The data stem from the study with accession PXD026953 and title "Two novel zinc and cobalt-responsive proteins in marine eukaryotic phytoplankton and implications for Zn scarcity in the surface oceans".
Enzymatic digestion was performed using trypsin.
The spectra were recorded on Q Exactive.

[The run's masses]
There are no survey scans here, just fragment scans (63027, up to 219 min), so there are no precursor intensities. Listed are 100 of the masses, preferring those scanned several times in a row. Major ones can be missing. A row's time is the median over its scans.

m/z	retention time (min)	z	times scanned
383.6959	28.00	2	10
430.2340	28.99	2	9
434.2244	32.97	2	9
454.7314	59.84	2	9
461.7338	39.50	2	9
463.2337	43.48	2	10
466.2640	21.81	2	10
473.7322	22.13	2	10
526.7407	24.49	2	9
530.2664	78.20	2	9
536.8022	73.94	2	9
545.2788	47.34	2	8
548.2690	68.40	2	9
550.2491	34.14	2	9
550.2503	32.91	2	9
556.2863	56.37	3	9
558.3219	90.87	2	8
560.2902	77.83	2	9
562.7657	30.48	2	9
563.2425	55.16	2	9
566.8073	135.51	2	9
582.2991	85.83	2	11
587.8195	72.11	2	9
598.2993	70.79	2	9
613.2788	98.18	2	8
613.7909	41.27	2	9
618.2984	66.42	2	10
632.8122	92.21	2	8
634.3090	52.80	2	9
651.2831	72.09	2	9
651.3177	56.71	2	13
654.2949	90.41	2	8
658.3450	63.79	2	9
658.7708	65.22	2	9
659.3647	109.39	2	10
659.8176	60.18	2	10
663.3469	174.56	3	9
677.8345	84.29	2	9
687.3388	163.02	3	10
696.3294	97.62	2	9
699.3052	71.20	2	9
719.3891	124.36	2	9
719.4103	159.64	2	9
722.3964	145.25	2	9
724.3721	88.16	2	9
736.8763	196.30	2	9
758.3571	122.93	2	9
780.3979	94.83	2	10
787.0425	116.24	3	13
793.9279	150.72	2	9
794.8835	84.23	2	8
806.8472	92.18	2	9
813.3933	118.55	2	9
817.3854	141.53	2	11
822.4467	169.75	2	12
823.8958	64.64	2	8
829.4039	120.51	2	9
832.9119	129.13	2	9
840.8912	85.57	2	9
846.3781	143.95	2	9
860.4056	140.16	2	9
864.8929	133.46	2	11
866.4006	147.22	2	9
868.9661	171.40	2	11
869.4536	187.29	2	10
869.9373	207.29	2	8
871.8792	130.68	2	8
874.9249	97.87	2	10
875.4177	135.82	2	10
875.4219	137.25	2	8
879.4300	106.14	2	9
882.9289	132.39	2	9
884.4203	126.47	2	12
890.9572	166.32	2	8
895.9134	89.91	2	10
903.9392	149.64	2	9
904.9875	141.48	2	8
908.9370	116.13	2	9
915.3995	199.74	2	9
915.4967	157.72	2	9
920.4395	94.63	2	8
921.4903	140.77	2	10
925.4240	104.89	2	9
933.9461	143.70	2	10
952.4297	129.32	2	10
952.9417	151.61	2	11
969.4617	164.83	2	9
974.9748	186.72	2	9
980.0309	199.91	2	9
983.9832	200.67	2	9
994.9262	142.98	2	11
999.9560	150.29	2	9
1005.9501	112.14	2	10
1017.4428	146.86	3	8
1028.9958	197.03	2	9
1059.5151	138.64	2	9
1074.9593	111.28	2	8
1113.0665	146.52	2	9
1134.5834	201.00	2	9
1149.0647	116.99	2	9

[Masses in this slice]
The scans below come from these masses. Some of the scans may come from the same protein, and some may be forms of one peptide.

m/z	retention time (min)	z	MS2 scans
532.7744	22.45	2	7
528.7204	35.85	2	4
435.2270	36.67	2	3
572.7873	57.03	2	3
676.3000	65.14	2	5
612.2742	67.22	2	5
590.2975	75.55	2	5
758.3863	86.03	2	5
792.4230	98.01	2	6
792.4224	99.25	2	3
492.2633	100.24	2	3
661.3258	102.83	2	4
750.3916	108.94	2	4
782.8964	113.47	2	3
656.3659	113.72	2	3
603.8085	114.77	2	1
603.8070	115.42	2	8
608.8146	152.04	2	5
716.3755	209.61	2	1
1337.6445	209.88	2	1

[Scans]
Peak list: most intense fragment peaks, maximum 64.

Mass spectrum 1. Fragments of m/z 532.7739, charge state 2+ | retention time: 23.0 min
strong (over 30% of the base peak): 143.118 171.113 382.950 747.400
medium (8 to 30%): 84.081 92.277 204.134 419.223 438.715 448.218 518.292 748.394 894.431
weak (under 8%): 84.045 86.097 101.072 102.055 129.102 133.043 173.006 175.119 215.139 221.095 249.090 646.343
Interpretation: AVM[Oxidation]TQVTNGK
ID confidence: 99%
Protein: Cytochrome c-553 (THAPSDRAFT_35934, B8C6L5, Thalassiosira pseudonana)
Fragment assignments: [(84.045, "imm. Q-NH3"), (84.081, "imm. K-NH3"), (101.072, "imm. Q"), (129.102, "y1-H2O"), (143.118, "a2"), (171.113, "b2"), (204.134, "y2"), (221.095, "int(M[Oxidation]T-CO)"), (249.090, "int(M[Oxidation]T)"), (419.223, "y4"), (438.715, "y8-H2O(2+)"), (518.292, "y5"), (646.343, "y6"), (747.400, "y7"), (894.431, "y8")]

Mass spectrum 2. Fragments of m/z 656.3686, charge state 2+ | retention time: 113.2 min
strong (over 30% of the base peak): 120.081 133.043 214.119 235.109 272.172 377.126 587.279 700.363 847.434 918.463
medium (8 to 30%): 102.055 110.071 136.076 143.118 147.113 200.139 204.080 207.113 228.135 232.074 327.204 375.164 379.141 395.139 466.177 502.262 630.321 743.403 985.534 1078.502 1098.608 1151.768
Interpretation: VNIELLQGPNSK
ID confidence: 99%
Protein: Uncharacterized protein (THAPSDRAFT_3883, B8BW83, Thalassiosira pseudonana)
Fragment assignments: [(102.055, "imm. E"), (147.113, "y1"), (214.119, "b2"), (327.204, "b3"), (502.262, "y5"), (630.321, "y6"), (743.403, "y7"), (985.534, "y9"), (1098.608, "y10")]
Looks chimeric with: FSC[Carbamidomethyl]AFIADEPR [z=2] - b2 235.109, y2 272.172, b3 395.139, b4 466.177, y5 587.279, y6 700.363, y7 847.434, y8 918.463, y9 1078.502

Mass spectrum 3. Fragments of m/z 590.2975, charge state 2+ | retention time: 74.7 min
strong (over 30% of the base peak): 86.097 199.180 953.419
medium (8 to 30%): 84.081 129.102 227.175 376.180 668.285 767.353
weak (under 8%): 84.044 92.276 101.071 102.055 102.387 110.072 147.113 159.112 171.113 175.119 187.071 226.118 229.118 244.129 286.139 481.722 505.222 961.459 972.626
Interpretation: LIGEVYENDK
ID confidence: 99%
Protein: Glutamine--fructose-6-phosphate aminotransferase [isomerizing] (THAPSDRAFT_39696, B8BVN5, Thalassiosira pseudonana)
Fragment assignments: [(84.044, "imm. E-H2O"), (84.081, "imm. K-NH3"), (86.097, "imm. L/I"), (102.055, "imm. E"), (129.102, "y1-H2O"), (147.113, "y1"), (171.113, "int(IG)"), (187.071, "int(GE)"), (199.180, "a2"), (227.175, "b2"), (229.118, "int(EV)"), (244.129, "y2-H2O"), (286.139, "int(GEV)"), (376.180, "y3"), (505.222, "y4"), (668.285, "y5"), (767.353, "y6"), (953.419, "y8")]

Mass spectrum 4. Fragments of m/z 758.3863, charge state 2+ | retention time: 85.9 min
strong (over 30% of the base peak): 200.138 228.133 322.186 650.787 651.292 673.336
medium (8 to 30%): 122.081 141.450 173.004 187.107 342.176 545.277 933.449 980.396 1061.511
Interpretation: NLNLQM[Oxidation]IQGQNAR
ID confidence: 99%
Protein: Uncharacterized protein (THAPSDRAFT_3883, B8BW83, Thalassiosira pseudonana)
Fragment assignments: [(200.138, "a2"), (228.133, "b2"), (342.176, "b3"), (545.277, "y5"), (673.336, "y6"), (933.449, "y8"), (1061.511, "y9")]

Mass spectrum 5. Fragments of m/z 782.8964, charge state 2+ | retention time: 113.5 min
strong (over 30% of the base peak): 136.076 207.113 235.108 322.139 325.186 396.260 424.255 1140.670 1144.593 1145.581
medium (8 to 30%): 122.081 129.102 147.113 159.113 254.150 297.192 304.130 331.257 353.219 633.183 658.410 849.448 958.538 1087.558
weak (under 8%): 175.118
Interpretation: YASVGENADGLELVK
ID confidence: 99%
Protein: Glutamine--fructose-6-phosphate aminotransferase [isomerizing] (THAPSDRAFT_39696, B8BVN5, Thalassiosira pseudonana)
Fragment assignments: [(129.102, "y1-H2O"), (136.076, "imm. Y"), (147.113, "y1"), (207.113, "a2"), (235.108, "b2"), (304.130, "b3-H2O"), (322.139, "b3"), (658.410, "y6"), (958.538, "y9"), (1087.558, "y10"), (1144.593, "y11")]

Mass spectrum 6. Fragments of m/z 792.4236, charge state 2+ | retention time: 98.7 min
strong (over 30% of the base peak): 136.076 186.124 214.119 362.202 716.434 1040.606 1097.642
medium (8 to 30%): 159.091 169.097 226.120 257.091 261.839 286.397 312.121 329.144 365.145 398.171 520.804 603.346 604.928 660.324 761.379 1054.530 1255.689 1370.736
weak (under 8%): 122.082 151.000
Interpretation: NVDSAGPQVLQINTK
ID confidence: 99%
Protein: Uncharacterized protein (THAPSDRAFT_3883, B8BW83, Thalassiosira pseudonana)
Fragment assignments: [(186.124, "a2"), (214.119, "b2"), (226.120, "int(PQ)"), (312.121, "b3-NH3"), (329.144, "b3"), (362.202, "y3"), (398.171, "b4-H2O"), (520.804, "y9(2+)"), (603.346, "y5"), (716.434, "y6"), (1040.606, "y9"), (1097.642, "y10"), (1255.689, "y12"), (1370.736, "y13")]

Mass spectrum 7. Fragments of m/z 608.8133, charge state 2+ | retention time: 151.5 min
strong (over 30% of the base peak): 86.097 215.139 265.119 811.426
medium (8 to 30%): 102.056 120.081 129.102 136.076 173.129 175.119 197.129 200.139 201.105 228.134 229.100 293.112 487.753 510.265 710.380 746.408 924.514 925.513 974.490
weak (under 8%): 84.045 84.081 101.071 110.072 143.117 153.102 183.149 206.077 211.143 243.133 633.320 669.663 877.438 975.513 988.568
Interpretation: EIPMLEEISR
ID confidence: 98%
Protein: NADH dehydrogenase [ubiquinone] flavoprotein 1, mitochondrial (THAPSDRAFT_29850, B8CBG7, Thalassiosira pseudonana)
Fragment assignments: [(84.045, "imm. E-H2O"), (86.097, "imm. L/I"), (102.056, "a1"), (175.119, "y1"), (215.139, "a2"), (243.133, "b2"), (487.753, "y8(2+)"), (633.320, "y5"), (746.408, "y6"), (877.438, "y7"), (974.490, "y8")]

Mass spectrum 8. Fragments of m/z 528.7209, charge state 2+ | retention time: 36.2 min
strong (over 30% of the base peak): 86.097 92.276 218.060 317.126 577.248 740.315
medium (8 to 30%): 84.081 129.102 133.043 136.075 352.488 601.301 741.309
Interpretation: C[Carbamidomethyl]GVYC[Carbamidomethyl]NAGR
ID confidence: 90%
Protein: Glutamine--fructose-6-phosphate aminotransferase [isomerizing] (THAPSDRAFT_39696, B8BVN5, Thalassiosira pseudonana)
Fragment assignments: [(133.043, "a1"), (136.075, "imm. Y"), (218.060, "b2"), (317.126, "b3"), (577.248, "y5"), (740.315, "y6")]

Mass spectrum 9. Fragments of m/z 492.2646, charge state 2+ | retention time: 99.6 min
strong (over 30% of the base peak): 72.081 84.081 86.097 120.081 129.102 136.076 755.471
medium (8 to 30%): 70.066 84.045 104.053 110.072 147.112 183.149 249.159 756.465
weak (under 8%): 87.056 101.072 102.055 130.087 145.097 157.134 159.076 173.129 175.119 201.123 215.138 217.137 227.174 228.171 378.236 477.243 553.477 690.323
Interpretation: unidentified

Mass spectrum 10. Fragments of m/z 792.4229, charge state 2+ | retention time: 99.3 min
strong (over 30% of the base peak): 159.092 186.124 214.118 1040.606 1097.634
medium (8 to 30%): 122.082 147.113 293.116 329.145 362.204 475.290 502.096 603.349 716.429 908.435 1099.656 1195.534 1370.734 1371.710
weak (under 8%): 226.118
Same precursor as scan 6. Shared peaks include scan 6's b2, b3, y3, y5, y6, y9, y10 and y13.
Interpretation: NVDSAGPQVLQINTK
ID confidence: 99%
Protein: Uncharacterized protein (THAPSDRAFT_3883, B8BW83, Thalassiosira pseudonana)
Fragment assignments: [(147.113, "y1"), (186.124, "a2"), (214.118, "b2"), (226.118, "int(PQ)"), (329.145, "b3"), (362.204, "y3"), (475.290, "y4"), (603.349, "y5"), (716.429, "y6"), (1040.606, "y9"), (1097.634, "y10"), (1370.734, "y13")]

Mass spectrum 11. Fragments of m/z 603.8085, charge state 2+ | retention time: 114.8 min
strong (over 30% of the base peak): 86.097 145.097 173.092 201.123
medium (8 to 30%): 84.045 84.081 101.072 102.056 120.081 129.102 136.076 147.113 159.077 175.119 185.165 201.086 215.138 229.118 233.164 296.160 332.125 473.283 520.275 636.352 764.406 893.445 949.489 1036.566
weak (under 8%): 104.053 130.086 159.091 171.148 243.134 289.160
Interpretation: EALEQYLAGGR
ID confidence: 99%
Protein: Cytochrome c-553 (THAPSDRAFT_35934, B8C6L5, Thalassiosira pseudonana)
Fragment assignments: [(84.045, "imm. E-H2O"), (86.097, "imm. L/I"), (101.072, "imm. Q"), (102.056, "a1"), (136.076, "imm. Y"), (173.092, "a2"), (175.119, "y1"), (201.086, "b2"), (215.138, "int(LE-CO)"), (243.134, "int(LE)"), (289.160, "y3"), (296.160, "b3-H2O"), (473.283, "y5"), (636.352, "y6"), (764.406, "y7"), (893.445, "y8")]

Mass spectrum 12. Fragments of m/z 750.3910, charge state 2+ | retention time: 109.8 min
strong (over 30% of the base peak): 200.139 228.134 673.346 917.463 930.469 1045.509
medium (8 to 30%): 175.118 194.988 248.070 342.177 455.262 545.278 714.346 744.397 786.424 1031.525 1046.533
Compared with scan 4, this peptide measures about 15.99 Da lighter. The peaks in common include that scan's b2, b3, y5 and y6. Shifted by that mass: scan 4's y8 to 917.463, y9 to 1045.509.
Interpretation: NLNLQMIQGQNAR
ID confidence: 99%
Protein: Uncharacterized protein (THAPSDRAFT_3883, B8BW83, Thalassiosira pseudonana)
Fragment assignments: [(175.118, "y1"), (200.139, "a2"), (228.134, "b2"), (342.177, "b3"), (455.262, "b4"), (545.278, "y5"), (673.346, "y6"), (786.424, "y7"), (917.463, "y8"), (1045.509, "y9")]

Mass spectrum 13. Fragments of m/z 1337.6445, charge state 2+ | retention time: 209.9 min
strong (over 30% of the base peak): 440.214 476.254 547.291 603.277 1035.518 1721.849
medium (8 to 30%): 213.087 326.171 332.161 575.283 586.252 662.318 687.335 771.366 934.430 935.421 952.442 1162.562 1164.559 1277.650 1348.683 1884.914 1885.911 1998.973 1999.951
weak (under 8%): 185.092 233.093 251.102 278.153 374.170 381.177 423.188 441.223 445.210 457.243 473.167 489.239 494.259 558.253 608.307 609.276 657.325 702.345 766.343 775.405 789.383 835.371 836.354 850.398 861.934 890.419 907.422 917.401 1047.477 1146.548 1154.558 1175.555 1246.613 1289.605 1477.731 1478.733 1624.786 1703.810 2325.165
Interpretation: M[Oxidation]SDKLAQVN[Deamidated]FLTLC[Carbamidomethyl]AC[Carbamidomethyl]GTSLNASR
ID confidence: 15%
Competing matches: M[Oxidation]SDKLAQVNFLTLC[Carbamidomethyl]AC[Carbamidomethyl]GTSLNASR picked at isotope +1 [10%]
Protein: Glutamine--fructose-6-phosphate aminotransferase [isomerizing] (THAPSDRAFT_39696, B8BVN5, Thalassiosira pseudonana), if the peptide is right
Fragment assignments for the leading candidate: [(662.318, "b6"), (934.430, "y17-NH3(2+)"), (935.421, "b16(2+)"), (1154.558, "y21-NH3(2+)"), (1162.562, "b21-H2O(2+)"), (1246.613, "b11-H2O"), (1478.733, "b13"), (1884.914, "y17"), (1885.911, "y17 isotope"), (2325.165, "y21")]

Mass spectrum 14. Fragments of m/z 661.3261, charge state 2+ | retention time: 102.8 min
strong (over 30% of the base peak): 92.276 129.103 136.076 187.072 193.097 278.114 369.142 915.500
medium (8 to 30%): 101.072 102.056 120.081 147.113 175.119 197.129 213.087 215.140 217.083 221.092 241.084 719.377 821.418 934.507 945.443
Interpretation: GYGEPVAMEGALK
ID confidence: 90%
Protein: Glutamine--fructose-6-phosphate aminotransferase [isomerizing] (THAPSDRAFT_39696, B8BVN5, Thalassiosira pseudonana)
Fragment assignments: [(102.056, "imm. E"), (129.103, "y1-H2O"), (136.076, "imm. Y"), (147.113, "y1"), (187.072, "int(GE)"), (193.097, "a2"), (197.129, "int(PV)"), (221.092, "b2"), (278.114, "b3"), (719.377, "y7"), (915.500, "y9")]

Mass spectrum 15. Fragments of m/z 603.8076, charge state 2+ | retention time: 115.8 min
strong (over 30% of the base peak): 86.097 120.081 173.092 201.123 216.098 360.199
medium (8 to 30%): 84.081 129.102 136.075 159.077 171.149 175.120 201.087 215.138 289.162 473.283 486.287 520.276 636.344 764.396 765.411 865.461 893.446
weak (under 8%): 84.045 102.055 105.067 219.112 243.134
The same precursor as scan 11. The peaks in common include scan 11's b2, y1, y3, y5, y6 and y8.
Interpretation: EALEQYLAGGR
ID confidence: 99%
Protein: Cytochrome c-553 (THAPSDRAFT_35934, B8C6L5, Thalassiosira pseudonana)
Fragment assignments: [(84.045, "imm. E-H2O"), (86.097, "imm. L/I"), (102.055, "a1"), (136.075, "imm. Y"), (173.092, "a2"), (175.120, "y1"), (201.087, "b2"), (215.138, "int(LE-CO)"), (243.134, "int(LE)"), (289.162, "y3"), (360.199, "y4"), (473.283, "y5"), (636.344, "y6"), (893.446, "y8")]

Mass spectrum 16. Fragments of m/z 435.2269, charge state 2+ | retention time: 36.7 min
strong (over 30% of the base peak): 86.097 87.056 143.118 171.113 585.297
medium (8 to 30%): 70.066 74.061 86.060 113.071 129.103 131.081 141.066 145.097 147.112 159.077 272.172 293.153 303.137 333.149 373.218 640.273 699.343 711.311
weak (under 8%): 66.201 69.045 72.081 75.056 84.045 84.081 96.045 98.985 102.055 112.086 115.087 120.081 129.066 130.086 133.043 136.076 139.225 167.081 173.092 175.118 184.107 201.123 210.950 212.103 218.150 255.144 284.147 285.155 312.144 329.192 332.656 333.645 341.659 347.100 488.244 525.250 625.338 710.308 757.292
Interpretation: GINPDTPR
ID confidence: 99%
Protein: Glutamine--fructose-6-phosphate aminotransferase [isomerizing] (THAPSDRAFT_39696, B8BVN5, Thalassiosira pseudonana)
Fragment assignments: [(70.066, "imm. P"), (74.061, "imm. T"), (86.097, "imm. L/I"), (87.056, "imm. N"), (112.086, "imm. R-NH3"), (143.118, "a2"), (171.113, "b2"), (175.118, "y1"), (184.107, "int(NP-CO)"), (212.103, "int(NP)"), (255.144, "y2-NH3"), (272.172, "y2"), (284.147, "y5-H2O(2+)"), (285.155, "b3"), (293.153, "y5(2+)"), (341.659, "y6-NH3(2+)"), (373.218, "y3"), (488.244, "y4"), (585.297, "y5"), (699.343, "y6")]

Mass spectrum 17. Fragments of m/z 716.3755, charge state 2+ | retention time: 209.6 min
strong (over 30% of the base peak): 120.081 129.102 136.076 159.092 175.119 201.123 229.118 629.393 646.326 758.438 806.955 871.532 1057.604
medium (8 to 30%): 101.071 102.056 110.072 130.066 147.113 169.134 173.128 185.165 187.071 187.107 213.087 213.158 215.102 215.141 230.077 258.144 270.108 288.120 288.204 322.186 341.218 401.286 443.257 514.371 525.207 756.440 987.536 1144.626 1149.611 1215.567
Interpretation: EGTSWLEDILIR
ID confidence: 99%
Protein: NADH dehydrogenase [ubiquinone] flavoprotein 1, mitochondrial (THAPSDRAFT_29850, B8CBG7, Thalassiosira pseudonana)
Fragment assignments: [(102.056, "a1"), (159.092, "imm. W"), (175.119, "y1"), (187.071, "b2"), (201.123, "int(DI-CO)"), (229.118, "int(DI)"), (270.108, "b3-H2O"), (288.120, "b3"), (288.204, "y2"), (401.286, "y3"), (514.371, "y4"), (629.393, "y5"), (758.438, "y6"), (871.532, "y7"), (1057.604, "y8"), (1144.626, "y9")]

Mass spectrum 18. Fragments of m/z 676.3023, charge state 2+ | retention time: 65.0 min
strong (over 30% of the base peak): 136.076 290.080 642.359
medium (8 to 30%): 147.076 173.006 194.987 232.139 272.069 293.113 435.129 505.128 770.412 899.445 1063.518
Interpretation: EC[Carbamidomethyl]YEQPEAIGR
ID confidence: 99%
Protein: Glutamine--fructose-6-phosphate aminotransferase [isomerizing] (THAPSDRAFT_39696, B8BVN5, Thalassiosira pseudonana)
Fragment assignments: [(136.076, "imm. Y"), (232.139, "y2"), (272.069, "b2-H2O"), (290.080, "b2"), (293.113, "int(YE)"), (435.129, "b3-H2O"), (642.359, "y6"), (770.412, "y7"), (899.445, "y8")]

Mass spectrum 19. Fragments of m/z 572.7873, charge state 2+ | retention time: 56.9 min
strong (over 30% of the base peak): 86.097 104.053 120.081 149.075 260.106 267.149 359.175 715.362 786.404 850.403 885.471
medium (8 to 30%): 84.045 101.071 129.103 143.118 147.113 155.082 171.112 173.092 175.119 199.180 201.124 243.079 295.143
Interpretation: MQVAPDQEVK
ID confidence: 90%
Protein: Glutamine--fructose-6-phosphate aminotransferase [isomerizing] (THAPSDRAFT_39696, B8BVN5, Thalassiosira pseudonana)
Fragment assignments: [(84.045, "imm. E-H2O"), (101.071, "imm. Q"), (104.053, "imm. M"), (129.103, "y1-H2O"), (143.118, "int(VA-CO)"), (147.113, "y1"), (171.112, "int(VA)"), (243.079, "b2-NH3"), (260.106, "b2"), (359.175, "b3"), (715.362, "y6"), (786.404, "y7"), (885.471, "y8")]

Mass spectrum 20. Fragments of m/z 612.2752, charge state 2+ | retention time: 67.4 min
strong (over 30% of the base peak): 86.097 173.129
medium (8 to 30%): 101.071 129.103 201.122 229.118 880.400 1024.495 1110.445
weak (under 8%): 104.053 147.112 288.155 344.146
Interpretation: IDDPSSFDAEK
ID confidence: 90%
Protein: NADH dehydrogenase [ubiquinone] flavoprotein 1, mitochondrial (THAPSDRAFT_29850, B8CBG7, Thalassiosira pseudonana)
Fragment assignments: [(86.097, "imm. L/I"), (129.103, "y1-H2O"), (147.112, "y1"), (201.122, "a2"), (229.118, "b2"), (344.146, "b3"), (880.400, "y8"), (1110.445, "y10")]

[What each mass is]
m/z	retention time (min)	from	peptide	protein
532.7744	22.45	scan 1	AVM[Oxidation]TQVTNGK	Cytochrome c-553 (B8C6L5)
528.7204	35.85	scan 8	C[Carbamidomethyl]GVYC[Carbamidomethyl]NAGR	Glutamine--fructose-6-phosphate aminotransferase [isomerizing] (B8BVN5)
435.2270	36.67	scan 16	GINPDTPR	Glutamine--fructose-6-phosphate aminotransferase [isomerizing] (B8BVN5)
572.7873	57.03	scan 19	MQVAPDQEVK	Glutamine--fructose-6-phosphate aminotransferase [isomerizing] (B8BVN5)
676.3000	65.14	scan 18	EC[Carbamidomethyl]YEQPEAIGR	Glutamine--fructose-6-phosphate aminotransferase [isomerizing] (B8BVN5)
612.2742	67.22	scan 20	IDDPSSFDAEK	NADH dehydrogenase [ubiquinone] flavoprotein 1, mitochondrial (B8CBG7)
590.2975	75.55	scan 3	LIGEVYENDK	Glutamine--fructose-6-phosphate aminotransferase [isomerizing] (B8BVN5)
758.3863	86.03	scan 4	NLNLQM[Oxidation]IQGQNAR	Uncharacterized protein (B8BW83)
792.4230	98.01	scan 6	NVDSAGPQVLQINTK	Uncharacterized protein (B8BW83)
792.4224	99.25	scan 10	NVDSAGPQVLQINTK	Uncharacterized protein (B8BW83)
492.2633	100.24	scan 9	not assigned	-
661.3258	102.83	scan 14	GYGEPVAMEGALK	Glutamine--fructose-6-phosphate aminotransferase [isomerizing] (B8BVN5)
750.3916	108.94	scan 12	NLNLQMIQGQNAR	Uncharacterized protein (B8BW83)
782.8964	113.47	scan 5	YASVGENADGLELVK	Glutamine--fructose-6-phosphate aminotransferase [isomerizing] (B8BVN5)
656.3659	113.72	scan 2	VNIELLQGPNSK	Uncharacterized protein (B8BW83)
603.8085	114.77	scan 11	EALEQYLAGGR	Cytochrome c-553 (B8C6L5)
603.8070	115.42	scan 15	EALEQYLAGGR	Cytochrome c-553 (B8C6L5)
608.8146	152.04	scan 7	EIPMLEEISR	NADH dehydrogenase [ubiquinone] flavoprotein 1, mitochondrial (B8CBG7)
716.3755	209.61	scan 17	EGTSWLEDILIR	NADH dehydrogenase [ubiquinone] flavoprotein 1, mitochondrial (B8CBG7)
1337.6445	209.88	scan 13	M[Oxidation]SDKLAQVN[Deamidated]FLTLC[Carbamidomethyl]AC[Carbamidomethyl]GTSLNASR (only a guess)	Glutamine--fructose-6-phosphate aminotransferase [isomerizing] (B8BVN5), if the peptide is right

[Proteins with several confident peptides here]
- Scans 1, 11 and 15: 2 peptides of Cytochrome c-553 (THAPSDRAFT_35934, B8C6L5, Thalassiosira pseudonana). These scans cover residues 79-89 and 93-102 of its 133 residues.
- Scans 2, 4, 6, 10 and 12: 3 peptides of Uncharacterized protein (THAPSDRAFT_3883, B8BW83, Thalassiosira pseudonana). These scans cover residues 85-97, 157-171 and 243-254 of its 367 residues.
- Scans 3, 5, 8, 14, 16, 18 and 19: 7 peptides of Glutamine--fructose-6-phosphate aminotransferase [isomerizing] (THAPSDRAFT_39696, B8BVN5, Thalassiosira pseudonana). These scans cover residues 44-58, 134-143, 231-240, 253-263, 390-398, 482-494 and 606-613 of its 622 residues. Scan 13 may belong here too.
- Scans 7, 17 and 20: 3 peptides of NADH dehydrogenase [ubiquinone] flavoprotein 1, mitochondrial (THAPSDRAFT_29850, B8CBG7, Thalassiosira pseudonana). These scans cover residues 396-407, 417-426 and 459-469 of its 499 residues.